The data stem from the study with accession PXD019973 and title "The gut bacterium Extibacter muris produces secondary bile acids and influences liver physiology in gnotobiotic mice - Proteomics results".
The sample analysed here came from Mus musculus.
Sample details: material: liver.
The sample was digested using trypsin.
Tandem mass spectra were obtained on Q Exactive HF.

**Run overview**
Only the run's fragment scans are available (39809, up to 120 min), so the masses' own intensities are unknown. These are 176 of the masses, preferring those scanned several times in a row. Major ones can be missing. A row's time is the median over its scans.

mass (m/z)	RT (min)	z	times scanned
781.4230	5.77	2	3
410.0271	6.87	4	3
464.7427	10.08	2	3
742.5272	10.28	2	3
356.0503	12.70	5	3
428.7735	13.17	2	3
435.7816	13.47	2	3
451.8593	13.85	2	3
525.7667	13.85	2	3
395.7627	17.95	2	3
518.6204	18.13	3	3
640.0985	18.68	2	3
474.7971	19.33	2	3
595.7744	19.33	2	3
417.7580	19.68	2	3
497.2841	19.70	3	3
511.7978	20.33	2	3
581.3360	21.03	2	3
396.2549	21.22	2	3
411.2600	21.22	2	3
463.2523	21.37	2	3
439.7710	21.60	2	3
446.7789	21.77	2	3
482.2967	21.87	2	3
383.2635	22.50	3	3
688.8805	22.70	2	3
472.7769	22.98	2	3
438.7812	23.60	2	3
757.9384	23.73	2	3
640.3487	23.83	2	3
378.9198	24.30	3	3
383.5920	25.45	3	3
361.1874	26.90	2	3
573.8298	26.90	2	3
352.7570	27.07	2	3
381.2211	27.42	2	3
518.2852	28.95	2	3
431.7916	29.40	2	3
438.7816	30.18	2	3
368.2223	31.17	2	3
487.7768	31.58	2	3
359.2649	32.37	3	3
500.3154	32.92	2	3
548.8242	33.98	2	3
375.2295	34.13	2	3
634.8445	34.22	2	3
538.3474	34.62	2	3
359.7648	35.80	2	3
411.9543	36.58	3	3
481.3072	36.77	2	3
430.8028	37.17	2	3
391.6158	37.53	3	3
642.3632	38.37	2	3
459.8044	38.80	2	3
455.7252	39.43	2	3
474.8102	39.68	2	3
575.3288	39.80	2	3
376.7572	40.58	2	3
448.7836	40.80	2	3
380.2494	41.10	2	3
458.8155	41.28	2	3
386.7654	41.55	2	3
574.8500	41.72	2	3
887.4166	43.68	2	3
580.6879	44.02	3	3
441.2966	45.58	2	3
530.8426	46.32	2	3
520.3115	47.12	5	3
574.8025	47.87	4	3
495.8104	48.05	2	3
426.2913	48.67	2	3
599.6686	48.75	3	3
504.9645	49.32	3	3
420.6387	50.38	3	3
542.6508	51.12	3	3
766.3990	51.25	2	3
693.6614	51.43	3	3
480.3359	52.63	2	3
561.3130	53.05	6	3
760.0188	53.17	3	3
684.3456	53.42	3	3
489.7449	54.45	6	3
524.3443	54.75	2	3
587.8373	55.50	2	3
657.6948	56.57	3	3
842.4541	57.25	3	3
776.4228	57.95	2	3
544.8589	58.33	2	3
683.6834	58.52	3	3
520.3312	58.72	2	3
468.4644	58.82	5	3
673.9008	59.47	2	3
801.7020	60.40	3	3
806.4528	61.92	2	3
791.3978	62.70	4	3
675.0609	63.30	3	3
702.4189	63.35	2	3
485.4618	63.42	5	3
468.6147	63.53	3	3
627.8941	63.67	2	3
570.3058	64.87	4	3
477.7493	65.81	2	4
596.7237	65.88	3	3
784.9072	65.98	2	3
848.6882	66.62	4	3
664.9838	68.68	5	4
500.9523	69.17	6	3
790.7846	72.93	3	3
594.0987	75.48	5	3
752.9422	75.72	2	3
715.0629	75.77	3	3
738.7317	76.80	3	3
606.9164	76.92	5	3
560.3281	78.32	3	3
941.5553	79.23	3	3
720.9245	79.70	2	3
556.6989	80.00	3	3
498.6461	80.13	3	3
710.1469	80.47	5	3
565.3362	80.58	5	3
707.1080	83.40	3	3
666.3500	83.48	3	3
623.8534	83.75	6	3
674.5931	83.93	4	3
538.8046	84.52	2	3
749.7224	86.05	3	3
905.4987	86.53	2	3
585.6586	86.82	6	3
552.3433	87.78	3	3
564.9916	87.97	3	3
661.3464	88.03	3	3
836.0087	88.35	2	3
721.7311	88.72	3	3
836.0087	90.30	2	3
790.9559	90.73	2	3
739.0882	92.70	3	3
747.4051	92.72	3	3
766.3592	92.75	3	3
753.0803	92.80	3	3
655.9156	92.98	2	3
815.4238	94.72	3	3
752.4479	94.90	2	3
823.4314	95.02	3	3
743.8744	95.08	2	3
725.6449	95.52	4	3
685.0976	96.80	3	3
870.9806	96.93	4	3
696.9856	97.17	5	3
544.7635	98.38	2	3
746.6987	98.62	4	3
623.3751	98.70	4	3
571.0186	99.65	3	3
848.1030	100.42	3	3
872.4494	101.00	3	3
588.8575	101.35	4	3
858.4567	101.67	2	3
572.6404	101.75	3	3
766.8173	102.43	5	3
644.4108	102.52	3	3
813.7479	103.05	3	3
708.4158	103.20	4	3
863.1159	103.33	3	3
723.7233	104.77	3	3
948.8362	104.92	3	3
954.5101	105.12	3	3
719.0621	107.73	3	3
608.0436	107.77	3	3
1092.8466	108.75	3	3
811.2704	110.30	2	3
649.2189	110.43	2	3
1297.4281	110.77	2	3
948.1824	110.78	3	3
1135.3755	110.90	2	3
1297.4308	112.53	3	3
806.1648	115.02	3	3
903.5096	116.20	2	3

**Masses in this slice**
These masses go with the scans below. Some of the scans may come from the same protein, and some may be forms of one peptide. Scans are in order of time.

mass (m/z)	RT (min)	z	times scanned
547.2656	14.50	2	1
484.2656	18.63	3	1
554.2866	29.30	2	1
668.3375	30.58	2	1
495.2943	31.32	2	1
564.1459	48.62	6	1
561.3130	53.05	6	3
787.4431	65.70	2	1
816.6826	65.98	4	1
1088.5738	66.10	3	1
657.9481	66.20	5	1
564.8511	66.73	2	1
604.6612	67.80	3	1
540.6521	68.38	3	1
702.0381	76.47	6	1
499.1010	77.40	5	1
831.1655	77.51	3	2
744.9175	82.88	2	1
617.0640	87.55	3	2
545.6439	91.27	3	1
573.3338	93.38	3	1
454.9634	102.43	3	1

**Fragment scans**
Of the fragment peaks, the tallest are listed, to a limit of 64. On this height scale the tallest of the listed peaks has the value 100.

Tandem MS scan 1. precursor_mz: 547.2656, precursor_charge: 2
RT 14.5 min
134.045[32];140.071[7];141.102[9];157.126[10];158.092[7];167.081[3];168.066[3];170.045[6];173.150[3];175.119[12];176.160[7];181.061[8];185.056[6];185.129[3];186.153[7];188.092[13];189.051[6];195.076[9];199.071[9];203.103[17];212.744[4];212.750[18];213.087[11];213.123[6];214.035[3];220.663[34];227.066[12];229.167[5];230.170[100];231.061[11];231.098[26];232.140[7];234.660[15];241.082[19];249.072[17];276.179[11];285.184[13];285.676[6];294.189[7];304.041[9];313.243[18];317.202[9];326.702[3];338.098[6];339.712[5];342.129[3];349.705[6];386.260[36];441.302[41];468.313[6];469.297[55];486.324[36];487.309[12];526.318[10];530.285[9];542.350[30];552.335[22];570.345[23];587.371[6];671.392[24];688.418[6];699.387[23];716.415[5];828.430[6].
Top hit: QK(+229.16)TEEDD
Confidence: 0.99
From: Prothymosin alpha (Ptma, P26350)
Fragment assignments:
* 134.045 = y1
* 230.170 = cleaved tag
* 231.061 = y2-H2O
* 249.072 = y2
* 349.705 = b4-H2O²⁺
* 468.313 = b2-H2O
* 469.297 = b2-NH3
* 486.324 = b2
* 570.345 = b3-NH3
* 587.371 = b3
* 688.418 = a4
* 699.387 = b4-NH3
* 716.415 = b4
* 828.430 = b5-NH3

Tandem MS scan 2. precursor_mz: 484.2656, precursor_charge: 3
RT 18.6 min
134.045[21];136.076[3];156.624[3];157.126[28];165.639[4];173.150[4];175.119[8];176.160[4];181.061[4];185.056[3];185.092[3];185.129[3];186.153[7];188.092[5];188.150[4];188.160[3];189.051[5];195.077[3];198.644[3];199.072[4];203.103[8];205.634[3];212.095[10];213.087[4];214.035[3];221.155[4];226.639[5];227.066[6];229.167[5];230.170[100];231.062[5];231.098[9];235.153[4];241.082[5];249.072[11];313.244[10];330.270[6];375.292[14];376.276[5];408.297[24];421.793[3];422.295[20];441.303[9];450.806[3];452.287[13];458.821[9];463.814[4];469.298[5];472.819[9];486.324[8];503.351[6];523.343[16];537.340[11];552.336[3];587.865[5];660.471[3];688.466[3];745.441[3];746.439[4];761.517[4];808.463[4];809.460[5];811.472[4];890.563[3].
Top hit: K(+229.16)QK(+229.16)TEEDD
Confidence: 0.50
Alternative assignments: (+229.16)-KQK(+229.16)TEEDD (prob. 0.40)
From: Prothymosin alpha (Ptma, P26350)
Fragment assignments, assuming the first:
* 134.045 = y1
* 230.170 = cleaved tag
* 231.062 = y2-H2O
* 235.153 = b2-NH3²⁺
* 249.072 = y2
* 330.270 = a1
* 422.295 = b3²⁺
* 463.814 = b4-H2O²⁺
* 469.298 = b2-NH3
* 472.819 = b4²⁺
* 486.324 = b2
* 537.340 = b5²⁺

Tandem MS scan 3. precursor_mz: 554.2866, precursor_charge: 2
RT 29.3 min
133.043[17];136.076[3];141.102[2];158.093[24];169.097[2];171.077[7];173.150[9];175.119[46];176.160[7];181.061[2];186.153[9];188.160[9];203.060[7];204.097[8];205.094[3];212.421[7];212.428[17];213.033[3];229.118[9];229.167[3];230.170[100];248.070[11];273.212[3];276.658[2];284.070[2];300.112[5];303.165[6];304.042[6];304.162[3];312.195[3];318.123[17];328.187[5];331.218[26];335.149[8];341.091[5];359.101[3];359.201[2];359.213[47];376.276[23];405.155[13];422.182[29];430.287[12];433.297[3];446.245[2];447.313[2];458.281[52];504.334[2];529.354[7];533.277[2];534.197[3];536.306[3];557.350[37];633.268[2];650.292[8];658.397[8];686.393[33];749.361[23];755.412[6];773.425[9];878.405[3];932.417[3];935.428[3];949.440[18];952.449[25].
Top hit: (+229.16)-EVVESC(+57.02)R
Confidence: 0.99
From: UDP-glucose 6-dehydrogenase (Ugdh, O70475)
Fragment assignments:
* 133.043 = imm. C(cam)
* 158.093 = y1-NH3
* 175.119 = y1
* 229.118 = internal-VE
* 230.170 = cleaved tag
* 248.070 = internal-SC(+57.02)
* 318.123 = y2-NH3
* 328.187 = internal-VVE
* 331.218 = a1
* 335.149 = y2
* 359.213 = b1
* 405.155 = y3-NH3
* 422.182 = y3
* 430.287 = a2
* 458.281 = b2
* 529.354 = a3
* 534.197 = y4-NH3
* 557.350 = b3
* 633.268 = y5-NH3
* 650.292 = y5
* 658.397 = a4
* 686.393 = b4
* 749.361 = y6
* 755.412 = b5-H2O
* 773.425 = b5

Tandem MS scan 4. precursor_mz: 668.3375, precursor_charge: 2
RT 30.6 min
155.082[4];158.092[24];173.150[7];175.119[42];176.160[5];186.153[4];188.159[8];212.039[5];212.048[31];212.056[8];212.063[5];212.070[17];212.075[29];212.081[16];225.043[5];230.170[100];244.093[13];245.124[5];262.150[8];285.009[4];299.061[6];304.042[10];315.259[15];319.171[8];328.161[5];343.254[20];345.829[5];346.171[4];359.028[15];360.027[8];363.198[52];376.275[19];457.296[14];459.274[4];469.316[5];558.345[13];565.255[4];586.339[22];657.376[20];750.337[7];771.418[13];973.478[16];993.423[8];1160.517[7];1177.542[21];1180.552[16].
Top hit: (+229.16)-LNEANSDTSR
Confidence: 0.99
From: Ran-binding protein 3 (Ranbp3, Q9CT10)
Fragment assignments:
* 158.092 = y1-NH3
* 175.119 = y1
* 230.170 = cleaved tag
* 244.093 = internal-NE
* 245.124 = y2-NH3
* 262.150 = y2
* 315.259 = a1
* 343.254 = b1
* 346.171 = y3-NH3
* 363.198 = y3
* 457.296 = b2
* 558.345 = a3
* 565.255 = y5
* 586.339 = b3
* 657.376 = b4
* 750.337 = y7
* 771.418 = b5
* 973.478 = b7
* 993.423 = y9

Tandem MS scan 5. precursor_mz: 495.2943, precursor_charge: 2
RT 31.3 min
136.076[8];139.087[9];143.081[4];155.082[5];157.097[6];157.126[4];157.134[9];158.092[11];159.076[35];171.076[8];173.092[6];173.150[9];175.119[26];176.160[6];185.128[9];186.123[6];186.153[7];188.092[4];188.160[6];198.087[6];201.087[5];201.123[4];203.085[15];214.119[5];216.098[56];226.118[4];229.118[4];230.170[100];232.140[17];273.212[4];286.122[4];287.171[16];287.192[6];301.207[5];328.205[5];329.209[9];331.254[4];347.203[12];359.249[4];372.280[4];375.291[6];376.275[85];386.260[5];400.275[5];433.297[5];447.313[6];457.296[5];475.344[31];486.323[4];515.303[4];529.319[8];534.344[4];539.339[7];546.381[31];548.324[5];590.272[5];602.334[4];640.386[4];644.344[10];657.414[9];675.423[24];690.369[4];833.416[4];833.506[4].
Top hit: TGGVEAVK(+229.16)
Confidence: 0.99
From: Actin nucleation-promoting factor WASL (Wasl, Q91YD9)
Fragment assignments:
* 159.076 = b2
* 198.087 = b3-H2O
* 214.119 = internal-GGV
* 216.098 = b3
* 230.170 = cleaved tag
* 329.209 = y4-H2O²⁺
* 359.249 = y1-NH3
* 376.275 = y1
* 475.344 = y2
* 546.381 = y3
* 657.414 = y4-H2O
* 675.423 = y4

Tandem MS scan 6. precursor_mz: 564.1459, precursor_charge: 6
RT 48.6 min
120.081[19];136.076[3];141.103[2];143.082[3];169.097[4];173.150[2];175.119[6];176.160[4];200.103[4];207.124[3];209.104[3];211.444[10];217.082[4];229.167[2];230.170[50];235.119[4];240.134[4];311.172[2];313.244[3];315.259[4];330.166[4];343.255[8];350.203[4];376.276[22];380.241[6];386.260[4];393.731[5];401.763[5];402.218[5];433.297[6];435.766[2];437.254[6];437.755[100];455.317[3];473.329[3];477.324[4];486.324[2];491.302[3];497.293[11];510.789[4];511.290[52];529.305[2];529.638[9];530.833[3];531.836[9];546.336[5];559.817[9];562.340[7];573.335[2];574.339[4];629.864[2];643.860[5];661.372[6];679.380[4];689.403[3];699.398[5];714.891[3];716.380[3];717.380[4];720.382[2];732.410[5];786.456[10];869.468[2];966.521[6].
Top hit: (+229.16)-GDK(+229.16)DFPPAAAQVAHQK(+229.16)PHASM(+15.99)DK(+229.16) as its M+1 isotope
Confidence: 0.80
Alternative assignments: (+229.16)-GDK(+229.16)DFPPAAAQVAHQK(+229.16)P(+15.99)HASMDK(+229.16) as its M+1 isotope (prob. 0.05)
From: Death-associated protein 1 (Dap, Q91XC8)
Fragment assignments, assuming the first:
* 120.081 = imm. F
* 141.103 = internal-PA-CO
* 143.082 = internal-AA
* 169.097 = internal-PA
* 200.103 = internal-AQ
* 207.124 = internal-PH-CO
* 209.104 = internal-AH
* 230.170 = cleaved tag
* 235.119 = internal-PH
* 240.134 = internal-PAA
* 311.172 = internal-PAAA
* 376.276 = y1
* 380.241 = b3²⁺
* 402.218 = b2
* 437.755 = b4²⁺
* 455.317 = internal-K(+229.16)P
* 486.324 = internal-QK(+229.16)
* 491.302 = y2
* 511.290 = b5²⁺
* 559.817 = b6²⁺
* 574.339 = y3-CH4SO
* 643.860 = b8²⁺
* 661.372 = y4-CH4SO
* 679.380 = b9²⁺
* 714.891 = b10²⁺
* 732.410 = y5-CH4SO
* 869.468 = y6-CH4SO
* 966.521 = y7-CH4SO

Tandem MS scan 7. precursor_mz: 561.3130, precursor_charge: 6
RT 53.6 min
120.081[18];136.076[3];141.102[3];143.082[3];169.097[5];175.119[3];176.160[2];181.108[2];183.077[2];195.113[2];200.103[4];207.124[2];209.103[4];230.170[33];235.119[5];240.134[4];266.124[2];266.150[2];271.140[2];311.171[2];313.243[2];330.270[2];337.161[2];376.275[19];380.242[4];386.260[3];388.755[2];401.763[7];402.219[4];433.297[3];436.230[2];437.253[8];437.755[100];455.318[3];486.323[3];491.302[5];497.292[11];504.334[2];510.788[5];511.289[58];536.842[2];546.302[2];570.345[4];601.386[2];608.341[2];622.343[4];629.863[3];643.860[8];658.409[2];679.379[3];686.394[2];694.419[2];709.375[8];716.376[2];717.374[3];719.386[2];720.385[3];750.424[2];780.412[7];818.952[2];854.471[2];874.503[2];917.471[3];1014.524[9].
Top hit: (+229.16)-GDK(+229.16)DFPPAAAQVAHQK(+229.16)PHASMDK(+229.16)
Confidence: 0.99
From: Death-associated protein 1 (Dap, Q91XC8)
Fragment assignments:
* 120.081 = imm. F
* 141.102 = internal-PA-CO
* 143.082 = internal-AA
* 169.097 = internal-PA
* 181.108 = internal-AH-CO
* 195.113 = internal-PP
* 200.103 = internal-AQ
* 207.124 = internal-PH-CO
* 209.103 = internal-AH
* 230.170 = cleaved tag
* 235.119 = internal-PH
* 240.134 = internal-PAA
* 266.124 = internal-HQ
* 266.150 = internal-PPA
* 271.140 = internal-AAQ
* 311.171 = internal-PAAA
* 337.161 = internal-AHQ
* 376.275 = y1
* 380.242 = b3²⁺
* 402.219 = b2
* 436.230 = internal-QVAH
* 437.755 = b4²⁺
* 455.318 = internal-K(+229.16)P
* 486.323 = internal-QK(+229.16)
* 491.302 = y2
* 511.289 = b5²⁺
* 546.302 = y10³⁺
* 608.341 = b7²⁺
* 622.343 = y3
* 643.860 = b8²⁺
* 679.379 = b9²⁺
* 686.394 = y8²⁺
* 694.419 = internal-AHQK(+229.16)
* 709.375 = y4
* 750.424 = y9²⁺
* 780.412 = y5
* 818.952 = y10²⁺
* 854.471 = y11²⁺
* 874.503 = b4
* 917.471 = y6
* 1014.524 = y7

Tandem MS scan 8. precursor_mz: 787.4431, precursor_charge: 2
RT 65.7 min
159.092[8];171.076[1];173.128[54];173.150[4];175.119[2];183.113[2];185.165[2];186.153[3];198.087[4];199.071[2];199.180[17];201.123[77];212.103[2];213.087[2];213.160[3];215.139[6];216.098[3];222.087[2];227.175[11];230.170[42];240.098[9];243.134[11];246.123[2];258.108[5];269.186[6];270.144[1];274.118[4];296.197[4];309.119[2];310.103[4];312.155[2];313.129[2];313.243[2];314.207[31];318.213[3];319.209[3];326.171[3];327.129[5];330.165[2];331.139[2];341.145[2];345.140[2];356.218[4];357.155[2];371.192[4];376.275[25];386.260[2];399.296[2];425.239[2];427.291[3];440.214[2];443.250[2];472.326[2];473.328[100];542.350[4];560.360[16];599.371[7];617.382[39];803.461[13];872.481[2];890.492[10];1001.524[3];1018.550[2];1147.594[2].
Top hit: TVIIEQSWGSPK(+229.16)
Confidence: 0.99
From: 60 kDa heat shock protein, mitochondrial (Hspd1, P63038)
Fragment assignments:
* 159.092 = imm. W
* 173.128 = a2
* 183.113 = b2-H2O
* 185.165 = internal-VI-CO
* 198.087 = internal-QS-H2O
* 199.180 = internal-II-CO
* 201.123 = b2
* 213.160 = internal-VI
* 215.139 = internal-IE-CO
* 216.098 = internal-QS
* 227.175 = internal-II
* 230.170 = cleaved tag
* 240.098 = internal-EQ-H2O
* 243.134 = internal-IE
* 246.123 = internal-SW-CO
* 258.108 = internal-EQ
* 274.118 = internal-SW
* 296.197 = b3-H2O
* 313.129 = internal-SWG-H2O
* 314.207 = b3
* 327.129 = internal-EQS-H2O
* 331.139 = internal-SWG
* 345.140 = internal-EQS
* 356.218 = internal-IIE
* 371.192 = internal-IEQ
* 376.275 = y1
* 399.296 = a4
* 427.291 = b4
* 473.328 = y2
* 542.350 = y3-H2O
* 560.360 = y3
* 599.371 = y4-H2O
* 617.382 = y4
* 803.461 = y5
* 872.481 = y6-H2O
* 890.492 = y6
* 1001.524 = y7-NH3
* 1018.550 = y7
* 1147.594 = y8

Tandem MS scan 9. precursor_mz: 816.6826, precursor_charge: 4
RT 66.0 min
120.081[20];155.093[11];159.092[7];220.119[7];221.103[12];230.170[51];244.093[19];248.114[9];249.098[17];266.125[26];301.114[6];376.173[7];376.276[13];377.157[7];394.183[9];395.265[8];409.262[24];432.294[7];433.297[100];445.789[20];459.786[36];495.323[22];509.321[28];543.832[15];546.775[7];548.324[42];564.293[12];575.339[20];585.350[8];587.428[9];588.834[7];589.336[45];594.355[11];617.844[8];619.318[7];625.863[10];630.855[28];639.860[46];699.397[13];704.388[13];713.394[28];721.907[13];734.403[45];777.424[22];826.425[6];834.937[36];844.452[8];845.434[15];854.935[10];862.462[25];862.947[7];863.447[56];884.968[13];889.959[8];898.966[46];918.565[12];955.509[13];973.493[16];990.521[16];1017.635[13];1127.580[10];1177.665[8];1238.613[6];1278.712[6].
Top hit: (+229.16)-K(+229.16)TETVC(+57.02)TFQDGALVQHQQWDGK(+229.16)
Confidence: 0.99
From: Fatty acid-binding protein 5 (Fabp5, Q05816)
Fragment assignments:
* 120.081 = imm. F
* 159.092 = imm. W
* 230.170 = cleaved tag
* 244.093 = internal-QD
* 266.125 = internal-QH
* 301.114 = internal-QDG
* 376.276 = y1
* 394.183 = internal-QHQ
* 409.262 = b3²⁺
* 433.297 = y2
* 459.786 = b4²⁺
* 509.321 = b5²⁺
* 548.324 = y3
* 564.293 = y7²⁺
* 587.428 = b1
* 589.336 = b6²⁺
* 619.318 = y8-H2O²⁺
* 630.855 = b7-H2O²⁺
* 639.860 = b7²⁺
* 704.388 = b8-H2O²⁺
* 713.394 = b8²⁺
* 734.403 = y4
* 777.424 = b9²⁺
* 826.425 = b10-NH3²⁺
* 834.937 = b10²⁺
* 844.452 = y5-H2O
* 845.434 = y5-NH3
* 854.935 = b11-NH3²⁺
* 862.462 = y5
* 863.447 = b11²⁺
* 889.959 = b12-H2O²⁺
* 898.966 = b12²⁺
* 918.565 = b4
* 955.509 = b13²⁺
* 973.493 = y6-NH3
* 990.521 = y6
* 1017.635 = b5
* 1127.580 = y7
* 1177.665 = b6
* 1238.613 = y8-NH3
* 1278.712 = b7

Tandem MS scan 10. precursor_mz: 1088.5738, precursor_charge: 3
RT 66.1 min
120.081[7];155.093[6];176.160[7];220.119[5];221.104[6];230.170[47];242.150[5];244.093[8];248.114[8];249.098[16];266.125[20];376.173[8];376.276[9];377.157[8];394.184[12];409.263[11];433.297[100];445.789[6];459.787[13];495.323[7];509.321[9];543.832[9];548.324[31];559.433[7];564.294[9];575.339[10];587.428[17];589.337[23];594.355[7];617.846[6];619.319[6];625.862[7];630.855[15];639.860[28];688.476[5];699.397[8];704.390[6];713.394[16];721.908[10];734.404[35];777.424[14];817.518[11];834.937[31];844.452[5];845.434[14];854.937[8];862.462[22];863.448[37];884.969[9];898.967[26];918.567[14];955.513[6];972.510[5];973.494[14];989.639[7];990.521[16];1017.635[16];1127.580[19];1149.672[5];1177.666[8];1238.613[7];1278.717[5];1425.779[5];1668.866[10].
The same neutral mass as scan 9, in a different charge state and at about the same time. Recurring here: that scan's y1, y2, y3, y4, y5, y6, y7 and y7²⁺.
Top hit: (+229.16)-K(+229.16)TETVC(+57.02)TFQDGALVQHQQWDGK(+229.16)
Confidence: 0.99
From: Fatty acid-binding protein 5 (Fabp5, Q05816)
Fragment assignments:
* 120.081 = imm. F
* 230.170 = cleaved tag
* 242.150 = internal-GAL
* 244.093 = internal-QD
* 266.125 = internal-QH
* 376.276 = y1
* 394.184 = internal-QHQ
* 409.263 = b3²⁺
* 433.297 = y2
* 459.787 = b4²⁺
* 509.321 = b5²⁺
* 548.324 = y3
* 559.433 = a1
* 564.294 = y7²⁺
* 587.428 = b1
* 589.337 = b6²⁺
* 619.319 = y8-H2O²⁺
* 630.855 = b7-H2O²⁺
* 639.860 = b7²⁺
* 688.476 = b2
* 704.390 = b8-H2O²⁺
* 713.394 = b8²⁺
* 734.404 = y4
* 777.424 = b9²⁺
* 817.518 = b3
* 834.937 = b10²⁺
* 844.452 = y5-H2O
* 845.434 = y5-NH3
* 854.937 = b11-NH3²⁺
* 862.462 = y5
* 863.448 = b11²⁺
* 898.967 = b12²⁺
* 918.567 = b4
* 955.513 = b13²⁺
* 972.510 = y6-H2O
* 973.494 = y6-NH3
* 989.639 = a5
* 990.521 = y6
* 1017.635 = b5
* 1127.580 = y7
* 1149.672 = a6
* 1177.666 = b6
* 1238.613 = y8-NH3
* 1278.717 = b7
* 1425.779 = b8
* 1668.866 = b10

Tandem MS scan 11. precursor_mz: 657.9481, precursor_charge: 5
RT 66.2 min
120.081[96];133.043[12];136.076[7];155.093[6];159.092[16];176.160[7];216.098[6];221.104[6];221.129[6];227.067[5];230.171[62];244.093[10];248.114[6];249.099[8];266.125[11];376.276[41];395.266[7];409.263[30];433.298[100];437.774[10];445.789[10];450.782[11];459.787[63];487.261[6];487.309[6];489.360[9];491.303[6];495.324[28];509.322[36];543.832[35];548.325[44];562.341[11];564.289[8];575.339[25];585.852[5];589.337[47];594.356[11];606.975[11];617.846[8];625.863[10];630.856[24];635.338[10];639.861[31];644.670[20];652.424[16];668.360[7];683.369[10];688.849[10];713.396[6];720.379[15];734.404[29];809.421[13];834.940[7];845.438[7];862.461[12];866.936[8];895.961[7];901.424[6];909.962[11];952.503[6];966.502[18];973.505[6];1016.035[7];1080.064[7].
Top hit: unassigned

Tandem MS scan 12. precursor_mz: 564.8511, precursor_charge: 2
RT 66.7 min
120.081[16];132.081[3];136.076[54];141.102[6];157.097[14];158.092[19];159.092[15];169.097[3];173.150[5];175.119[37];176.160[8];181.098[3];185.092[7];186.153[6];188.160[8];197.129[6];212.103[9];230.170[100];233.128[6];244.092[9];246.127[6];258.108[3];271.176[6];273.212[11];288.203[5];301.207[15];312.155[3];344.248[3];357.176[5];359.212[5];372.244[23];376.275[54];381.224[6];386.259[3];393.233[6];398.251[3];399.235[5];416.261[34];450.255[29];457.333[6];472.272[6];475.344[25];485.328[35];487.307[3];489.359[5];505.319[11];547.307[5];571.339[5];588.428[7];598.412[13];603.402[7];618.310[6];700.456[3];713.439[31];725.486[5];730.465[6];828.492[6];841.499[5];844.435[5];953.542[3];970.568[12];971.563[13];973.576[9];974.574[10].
Top hit: (+229.16)-AALLDQIR
Confidence: 0.99
From: Actin nucleation-promoting factor WASL (Wasl, Q91YD9)
Fragment assignments:
* 158.092 = y1-NH3
* 175.119 = y1
* 230.170 = cleaved tag
* 271.176 = y2-NH3
* 273.212 = a1
* 288.203 = y2
* 301.207 = b1
* 344.248 = a2
* 357.176 = internal-LDQ
* 372.244 = b2
* 398.251 = y3-H2O
* 399.235 = y3-NH3
* 416.261 = y3
* 457.333 = a3
* 485.328 = b3
* 598.412 = b4
* 713.439 = b5
* 828.492 = y7
* 841.499 = b6

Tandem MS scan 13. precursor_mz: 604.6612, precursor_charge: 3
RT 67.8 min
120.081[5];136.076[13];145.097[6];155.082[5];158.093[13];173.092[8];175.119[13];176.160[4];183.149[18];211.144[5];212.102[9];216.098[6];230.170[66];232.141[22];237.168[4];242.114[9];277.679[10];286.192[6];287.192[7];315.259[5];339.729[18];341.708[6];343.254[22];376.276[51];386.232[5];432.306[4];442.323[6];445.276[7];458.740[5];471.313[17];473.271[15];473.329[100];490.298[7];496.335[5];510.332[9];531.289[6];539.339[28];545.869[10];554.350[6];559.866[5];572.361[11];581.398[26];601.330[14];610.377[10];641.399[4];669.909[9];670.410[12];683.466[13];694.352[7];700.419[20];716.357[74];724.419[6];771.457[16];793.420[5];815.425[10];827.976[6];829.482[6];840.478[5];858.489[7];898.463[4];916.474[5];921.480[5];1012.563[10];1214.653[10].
Top hit: (+229.16)-GWQDVTATNAYK(+229.16)
Confidence: 0.99
From: Tumor protein D52 (Tpd52, Q62393)
Fragment assignments:
* 136.076 = imm. Y
* 230.170 = cleaved tag
* 287.192 = b1
* 376.276 = y1
* 445.276 = a2
* 473.271 = b2
* 539.339 = y2
* 601.330 = b3
* 610.377 = y3
* 716.357 = b4
* 724.419 = y4
* 815.425 = b5
* 898.463 = b6-H2O
* 916.474 = b6

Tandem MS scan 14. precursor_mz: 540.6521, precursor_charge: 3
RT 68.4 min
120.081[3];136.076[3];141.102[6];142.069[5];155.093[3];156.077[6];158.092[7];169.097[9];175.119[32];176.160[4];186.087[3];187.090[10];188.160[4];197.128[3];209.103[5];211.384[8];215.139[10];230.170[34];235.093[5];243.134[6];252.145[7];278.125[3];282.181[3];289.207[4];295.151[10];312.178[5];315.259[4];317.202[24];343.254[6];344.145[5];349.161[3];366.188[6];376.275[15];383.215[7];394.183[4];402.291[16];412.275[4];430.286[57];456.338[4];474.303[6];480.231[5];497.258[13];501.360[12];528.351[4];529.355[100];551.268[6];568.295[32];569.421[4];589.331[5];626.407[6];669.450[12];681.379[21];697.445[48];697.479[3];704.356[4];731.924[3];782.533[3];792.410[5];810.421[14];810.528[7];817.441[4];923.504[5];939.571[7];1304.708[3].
Top hit: (+229.16)-SIVPALEIANAHR
Confidence: 0.99
From: 60 kDa heat shock protein, mitochondrial (Hspd1, P63038)
Fragment assignments:
* 141.102 = internal-PA-CO
* 158.092 = y1-NH3
* 169.097 = internal-PA
* 175.119 = y1
* 186.087 = internal-AN
* 197.128 = internal-VP
* 209.103 = internal-AH
* 215.139 = internal-LE-CO
* 230.170 = cleaved tag
* 243.134 = internal-LE
* 282.181 = internal-PAL
* 289.207 = a1
* 295.151 = y2-NH3
* 312.178 = y2
* 317.202 = b1
* 366.188 = y3-NH3
* 383.215 = y3
* 394.183 = internal-ANAH
* 402.291 = a2
* 412.275 = b2-H2O
* 430.286 = b2
* 480.231 = y4-NH3
* 497.258 = y4
* 501.360 = a3
* 529.355 = b3
* 551.268 = y5-NH3
* 568.295 = y5
* 626.407 = b4
* 669.450 = a5
* 681.379 = y6
* 697.445 = b5
* 782.533 = a6
* 792.410 = y7-H2O
* 810.421 = y7
* 810.528 = b6
* 923.504 = y8
* 939.571 = b7

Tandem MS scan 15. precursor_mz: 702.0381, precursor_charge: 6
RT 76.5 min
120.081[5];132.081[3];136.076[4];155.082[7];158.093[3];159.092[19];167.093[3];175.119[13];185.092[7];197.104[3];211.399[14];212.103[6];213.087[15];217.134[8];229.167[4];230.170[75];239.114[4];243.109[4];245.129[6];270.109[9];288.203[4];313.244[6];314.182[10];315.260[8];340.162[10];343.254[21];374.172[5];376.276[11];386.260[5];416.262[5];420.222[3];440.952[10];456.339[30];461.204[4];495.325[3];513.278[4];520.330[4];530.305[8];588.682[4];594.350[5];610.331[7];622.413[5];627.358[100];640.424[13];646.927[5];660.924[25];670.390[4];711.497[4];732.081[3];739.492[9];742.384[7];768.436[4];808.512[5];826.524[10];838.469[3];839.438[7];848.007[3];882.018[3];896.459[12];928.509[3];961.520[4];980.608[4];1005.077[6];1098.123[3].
Top hit: (+229.16)-ILPSVSHK(+229.16)PFESIDQGHVTHNWDEVGPDPNQLR
Confidence: 0.99
From: Homogentisate 1,2-dioxygenase (Hgd, O09173)
Fragment assignments:
* 120.081 = imm. F
* 155.082 = internal-GP
* 158.093 = y1-NH3
* 159.092 = imm. W
* 175.119 = y1
* 185.092 = internal-PS
* 212.103 = internal-PN
* 213.087 = internal-PD
* 217.134 = internal-PF-CO
* 230.170 = cleaved tag
* 239.114 = internal-TH
* 243.109 = internal-NQ
* 245.129 = internal-PF
* 270.109 = internal-GPD
* 288.203 = y2
* 314.182 = y5²⁺
* 315.260 = a1
* 340.162 = internal-PNQ
* 343.254 = b1
* 374.172 = internal-PFE
* 416.262 = y3
* 420.222 = y7²⁺
* 440.952 = b8³⁺
* 456.339 = b2
* 461.204 = internal-PFES
* 495.325 = internal-HK(+229.16)
* 513.278 = y4-NH3
* 530.305 = y4
* 594.350 = b12³⁺
* 610.331 = y5-NH3
* 622.413 = b4-H2O
* 627.358 = y5
* 640.424 = b4
* 660.924 = b8²⁺
* 670.390 = b14³⁺
* 711.497 = a5
* 732.081 = b16³⁺
* 739.492 = b5
* 742.384 = y6
* 808.512 = b6-H2O
* 826.524 = b6
* 839.438 = y7
* 882.018 = b12-H2O²⁺
* 896.459 = y8
* 1005.077 = b14²⁺

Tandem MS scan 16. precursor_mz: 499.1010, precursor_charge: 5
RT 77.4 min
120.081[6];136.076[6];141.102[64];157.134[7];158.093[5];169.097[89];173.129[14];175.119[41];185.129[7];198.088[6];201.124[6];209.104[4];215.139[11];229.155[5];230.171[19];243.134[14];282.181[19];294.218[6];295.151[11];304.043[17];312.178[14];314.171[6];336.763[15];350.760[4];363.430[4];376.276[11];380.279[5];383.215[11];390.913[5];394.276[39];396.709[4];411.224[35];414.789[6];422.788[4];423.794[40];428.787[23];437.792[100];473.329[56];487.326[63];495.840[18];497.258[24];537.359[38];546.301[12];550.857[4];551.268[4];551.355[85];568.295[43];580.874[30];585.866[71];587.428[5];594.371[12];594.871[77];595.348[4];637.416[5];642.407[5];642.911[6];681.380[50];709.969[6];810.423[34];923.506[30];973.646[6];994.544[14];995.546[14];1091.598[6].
Against scan 14, this peptide measures about 871.53 Da heavier. The peaks in common include that scan's y1, y2, y3, y4, y5, y6, y7 and y8.
Top hit: (+229.16)-K(+229.16)ISSVQSIVPALEIANAHR
Confidence: 0.99
From: 60 kDa heat shock protein, mitochondrial (Hspd1, P63038)
Fragment assignments:
* 141.102 = internal-PA-CO
* 157.134 = internal-AL-CO
* 158.093 = y1-NH3
* 169.097 = internal-PA
* 173.129 = internal-IS-CO
* 175.119 = y1
* 185.129 = internal-AL
* 201.124 = internal-IS
* 209.104 = internal-AH
* 215.139 = internal-LE-CO
* 230.171 = cleaved tag
* 243.134 = internal-LE
* 282.181 = internal-PAL
* 294.218 = b1²⁺
* 295.151 = y2-NH3
* 312.178 = y2
* 314.171 = internal-ALE
* 350.760 = b2²⁺
* 383.215 = y3
* 394.276 = b3²⁺
* 396.709 = y7-H2O²⁺
* 411.224 = internal-PALE
* 428.787 = b4-H2O²⁺
* 437.792 = b4²⁺
* 487.326 = b5²⁺
* 497.258 = y4
* 546.301 = y10²⁺
* 551.268 = y5-NH3
* 551.355 = b6²⁺
* 568.295 = y5
* 585.866 = b7-H2O²⁺
* 587.428 = b1
* 594.871 = b7²⁺
* 595.348 = internal-PALEIA
* 642.407 = b8-H2O²⁺
* 642.911 = b8-H2O²⁺ M+1
* 681.380 = y6
* 810.423 = y7
* 923.506 = y8
* 973.646 = b5
* 994.544 = y9
* 995.546 = y9 M+1
* 1091.598 = y10

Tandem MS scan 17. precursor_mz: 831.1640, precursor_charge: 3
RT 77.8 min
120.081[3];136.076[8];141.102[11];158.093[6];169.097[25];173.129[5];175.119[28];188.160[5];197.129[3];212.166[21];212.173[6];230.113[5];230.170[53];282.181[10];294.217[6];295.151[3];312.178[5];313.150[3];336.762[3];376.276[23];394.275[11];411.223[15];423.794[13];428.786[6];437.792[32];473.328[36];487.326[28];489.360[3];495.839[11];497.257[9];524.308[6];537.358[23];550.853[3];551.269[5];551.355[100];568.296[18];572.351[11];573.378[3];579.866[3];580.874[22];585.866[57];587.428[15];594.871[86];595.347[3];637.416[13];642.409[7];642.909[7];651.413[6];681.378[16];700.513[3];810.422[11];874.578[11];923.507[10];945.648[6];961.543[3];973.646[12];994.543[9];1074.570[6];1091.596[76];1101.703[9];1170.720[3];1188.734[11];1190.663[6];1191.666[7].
Same neutral mass as scan 16, at another charge and at about the same time. Recurring here: scan 16's y2, y4, y5, y6, y7, y8, y9 and y10.
Top hit: (+229.16)-K(+229.16)ISSVQSIVPALEIANAHR
Confidence: 0.99
From: 60 kDa heat shock protein, mitochondrial (Hspd1, P63038)
Fragment assignments:
* 141.102 = internal-PA-CO
* 158.093 = y1-NH3
* 169.097 = internal-PA
* 175.119 = y1
* 197.129 = internal-VP
* 230.170 = cleaved tag
* 282.181 = internal-PAL
* 294.217 = b1²⁺
* 295.151 = y2-NH3
* 312.178 = y2
* 394.275 = b3²⁺
* 411.223 = internal-PALE
* 428.786 = b4-H2O²⁺
* 437.792 = b4²⁺
* 487.326 = b5²⁺
* 497.257 = y4
* 524.308 = internal-PALEI
* 551.269 = y5-NH3
* 551.355 = b6²⁺
* 568.296 = y5
* 585.866 = b7-H2O²⁺
* 587.428 = b1
* 594.871 = b7²⁺
* 595.347 = internal-PALEIA
* 642.409 = b8-H2O²⁺
* 642.909 = b8-H2O²⁺ M+1
* 651.413 = b8²⁺
* 681.378 = y6
* 700.513 = b2
* 810.422 = y7
* 874.578 = b4
* 923.507 = y8
* 945.648 = a5
* 973.646 = b5
* 994.543 = y9
* 1074.570 = y10-NH3
* 1091.596 = y10
* 1101.703 = b6
* 1170.720 = b7-H2O
* 1188.734 = b7
* 1190.663 = y11
* 1191.666 = y11 M+1

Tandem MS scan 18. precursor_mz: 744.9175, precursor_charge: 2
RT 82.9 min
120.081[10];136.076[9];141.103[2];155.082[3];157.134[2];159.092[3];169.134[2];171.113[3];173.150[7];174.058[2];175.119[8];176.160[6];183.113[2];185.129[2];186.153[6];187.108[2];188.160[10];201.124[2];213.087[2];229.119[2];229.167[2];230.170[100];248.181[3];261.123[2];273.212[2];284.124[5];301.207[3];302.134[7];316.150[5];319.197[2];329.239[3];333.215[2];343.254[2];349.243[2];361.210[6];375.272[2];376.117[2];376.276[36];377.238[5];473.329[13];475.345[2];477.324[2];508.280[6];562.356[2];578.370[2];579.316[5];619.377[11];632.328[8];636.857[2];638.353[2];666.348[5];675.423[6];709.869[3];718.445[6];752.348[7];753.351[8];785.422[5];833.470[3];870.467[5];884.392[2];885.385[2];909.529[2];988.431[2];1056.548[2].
Top hit: VSDLAGLDVGWK(+229.16)
Confidence: 0.95
From: Peroxisomal bifunctional enzyme (Ehhadh, Q9DBM2)
Fragment assignments:
* 159.092 = imm. W
* 187.108 = b2
* 230.170 = cleaved tag
* 284.124 = b3-H2O
* 302.134 = b3
* 316.150 = internal-SDL
* 376.276 = y1
* 562.356 = y2
* 619.377 = y3
* 638.353 = b7-H2O
* 718.445 = y4
* 833.470 = y5
Likely also present: (+229.16)-MFASFPTTK(+229.16) [z=2] - y2 477.324, b2 508.280, y3 578.370, b3 579.316, b4 666.348, y4 675.423, y6 909.529

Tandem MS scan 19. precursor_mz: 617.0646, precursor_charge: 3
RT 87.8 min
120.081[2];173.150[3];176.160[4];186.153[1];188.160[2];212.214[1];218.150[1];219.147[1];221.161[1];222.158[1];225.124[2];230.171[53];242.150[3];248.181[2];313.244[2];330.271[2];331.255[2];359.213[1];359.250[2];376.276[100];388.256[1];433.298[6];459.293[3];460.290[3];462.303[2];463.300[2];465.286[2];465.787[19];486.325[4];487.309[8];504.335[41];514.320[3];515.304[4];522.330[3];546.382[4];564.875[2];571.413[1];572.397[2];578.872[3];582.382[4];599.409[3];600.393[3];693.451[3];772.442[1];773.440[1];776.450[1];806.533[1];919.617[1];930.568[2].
Top hit: (+229.16)-EK(+229.16)VDLLFLGK(+229.16)
Confidence: 0.99
From: Electron transfer flavoprotein subunit beta (Etfb, Q9DCW4)
Fragment assignments:
* 120.081 = imm. F
* 230.171 = cleaved tag
* 359.213 = b1
* 359.250 = y1-NH3
* 376.276 = y1
* 433.298 = y2
* 465.787 = b4²⁺
* 522.330 = b5²⁺
* 546.382 = y3
* 578.872 = b6²⁺
* 693.451 = y4
* 806.533 = y5
* 919.617 = y6
* 930.568 = b4

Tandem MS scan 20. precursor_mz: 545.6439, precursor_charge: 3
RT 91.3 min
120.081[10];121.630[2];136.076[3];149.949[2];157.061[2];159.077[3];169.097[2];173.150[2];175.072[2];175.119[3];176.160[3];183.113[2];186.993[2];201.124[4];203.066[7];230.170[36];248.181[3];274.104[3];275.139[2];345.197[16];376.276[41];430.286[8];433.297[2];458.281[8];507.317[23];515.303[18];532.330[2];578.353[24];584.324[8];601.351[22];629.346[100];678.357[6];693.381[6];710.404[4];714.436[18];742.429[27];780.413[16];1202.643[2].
Top hit: (+229.16)-DIGNIISDAMK(+229.16)
Confidence: 0.99
From: 60 kDa heat shock protein, mitochondrial (Hspd1, P63038)
Fragment assignments:
* 175.072 = internal-SD-CO
* 183.113 = internal-IS-H2O
* 201.124 = internal-IS
* 203.066 = internal-SD
* 230.170 = cleaved tag
* 274.104 = internal-SDA
* 345.197 = b1
* 376.276 = y1
* 430.286 = a2
* 458.281 = b2
* 507.317 = y2
* 515.303 = b3
* 578.353 = y3
* 601.351 = a4
* 629.346 = b4
* 693.381 = y4
* 714.436 = a5
* 742.429 = b5
* 780.413 = y5

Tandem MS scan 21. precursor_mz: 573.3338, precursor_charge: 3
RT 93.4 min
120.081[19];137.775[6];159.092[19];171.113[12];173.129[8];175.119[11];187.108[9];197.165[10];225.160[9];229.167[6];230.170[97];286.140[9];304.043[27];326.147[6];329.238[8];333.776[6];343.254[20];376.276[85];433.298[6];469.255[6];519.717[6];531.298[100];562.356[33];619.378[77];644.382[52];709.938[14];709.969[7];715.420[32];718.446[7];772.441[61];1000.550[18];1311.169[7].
Against scan 18, this peptide measures about 229.16 Da heavier. Recurring here: scan 18's y1, y2, y3 and y4. Shifted by that mass: scan 18's b3 to 531.298.
Top hit: (+229.16)-VSDLAGLDVGWK(+229.16)
Confidence: 0.99
From: Peroxisomal bifunctional enzyme (Ehhadh, Q9DBM2)
Fragment assignments:
* 159.092 = imm. W
* 171.113 = internal-GL
* 230.170 = cleaved tag
* 286.140 = internal-GLD
* 329.238 = b1
* 376.276 = y1
* 531.298 = b3
* 562.356 = y2
* 619.378 = y3
* 644.382 = b4
* 715.420 = b5
* 718.446 = y4
* 772.441 = b6
* 1000.550 = b8

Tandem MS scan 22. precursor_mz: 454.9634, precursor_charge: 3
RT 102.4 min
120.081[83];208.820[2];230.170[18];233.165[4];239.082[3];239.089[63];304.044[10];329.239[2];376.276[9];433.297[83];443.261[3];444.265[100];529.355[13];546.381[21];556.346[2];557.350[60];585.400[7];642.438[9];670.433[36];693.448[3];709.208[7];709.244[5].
Against scan 19, this peptide measures about 486.30 Da lighter. The peaks in common include scan 19's y1, y2, y3 and y4. Moved by the same mass: that scan's b4 to 444.265 (b2 here).
Top hit: (+229.16)-VDLLFLGK(+229.16)
Confidence: 0.99
From: Electron transfer flavoprotein subunit beta (Etfb, Q9DCW4)
Fragment assignments:
* 120.081 = imm. F
* 230.170 = cleaved tag
* 329.239 = b1
* 376.276 = y1
* 433.297 = y2
* 444.265 = b2
* 529.355 = a3
* 546.381 = y3
* 557.350 = b3
* 642.438 = a4
* 670.433 = b4
* 693.448 = y4

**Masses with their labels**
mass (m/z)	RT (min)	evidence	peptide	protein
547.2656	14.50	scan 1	QK(+229.16)TEEDD	Ptma
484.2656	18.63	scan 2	K(+229.16)QK(+229.16)TEEDD (site uncertain)	Ptma
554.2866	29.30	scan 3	(+229.16)-EVVESC(+57.02)R	Ugdh
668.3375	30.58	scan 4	(+229.16)-LNEANSDTSR	Ranbp3
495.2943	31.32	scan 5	TGGVEAVK(+229.16)	Wasl
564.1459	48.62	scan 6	(+229.16)-GDK(+229.16)DFPPAAAQVAHQK(+229.16)PHASM(+15.99)DK(+229.16) as its M+1 isotope (site uncertain)	Dap
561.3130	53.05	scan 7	(+229.16)-GDK(+229.16)DFPPAAAQVAHQK(+229.16)PHASMDK(+229.16)	Dap
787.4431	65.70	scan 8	TVIIEQSWGSPK(+229.16)	Hspd1
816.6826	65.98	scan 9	(+229.16)-K(+229.16)TETVC(+57.02)TFQDGALVQHQQWDGK(+229.16)	Fabp5
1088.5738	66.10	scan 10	(+229.16)-K(+229.16)TETVC(+57.02)TFQDGALVQHQQWDGK(+229.16)	Fabp5
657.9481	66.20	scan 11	unknown	-
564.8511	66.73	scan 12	(+229.16)-AALLDQIR	Wasl
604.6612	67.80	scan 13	(+229.16)-GWQDVTATNAYK(+229.16)	Tpd52
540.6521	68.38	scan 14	(+229.16)-SIVPALEIANAHR	Hspd1
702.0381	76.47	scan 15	(+229.16)-ILPSVSHK(+229.16)PFESIDQGHVTHNWDEVGPDPNQLR	Hgd
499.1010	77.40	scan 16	(+229.16)-K(+229.16)ISSVQSIVPALEIANAHR	Hspd1
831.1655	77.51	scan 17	(+229.16)-K(+229.16)ISSVQSIVPALEIANAHR	Hspd1
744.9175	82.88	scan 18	VSDLAGLDVGWK(+229.16)	Ehhadh
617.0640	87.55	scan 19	(+229.16)-EK(+229.16)VDLLFLGK(+229.16)	Etfb
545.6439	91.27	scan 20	(+229.16)-DIGNIISDAMK(+229.16)	Hspd1
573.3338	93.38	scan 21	(+229.16)-VSDLAGLDVGWK(+229.16)	Ehhadh
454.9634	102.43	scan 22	(+229.16)-VDLLFLGK(+229.16)	Etfb

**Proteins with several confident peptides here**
- Scans 1 and 2: 2 peptides of Prothymosin alpha (Ptma, P26350). These scans cover residues 104-111 of its 111 residues.
- Scans 5 and 12: 2 peptides of Actin nucleation-promoting factor WASL (Wasl, Q91YD9). These scans cover residues 259-266 and 403-410 of its 501 residues.
- Scans 8, 14, 16, 17 and 20: 4 peptides of 60 kDa heat shock protein, mitochondrial (Hspd1, P63038). These scans cover residues 61-72, 181-191 and 250-268 of its 573 residues.
- Scans 19 and 22: 2 peptides of Electron transfer flavoprotein subunit beta (Etfb, Q9DCW4). These scans cover residues 115-124 of its 255 residues.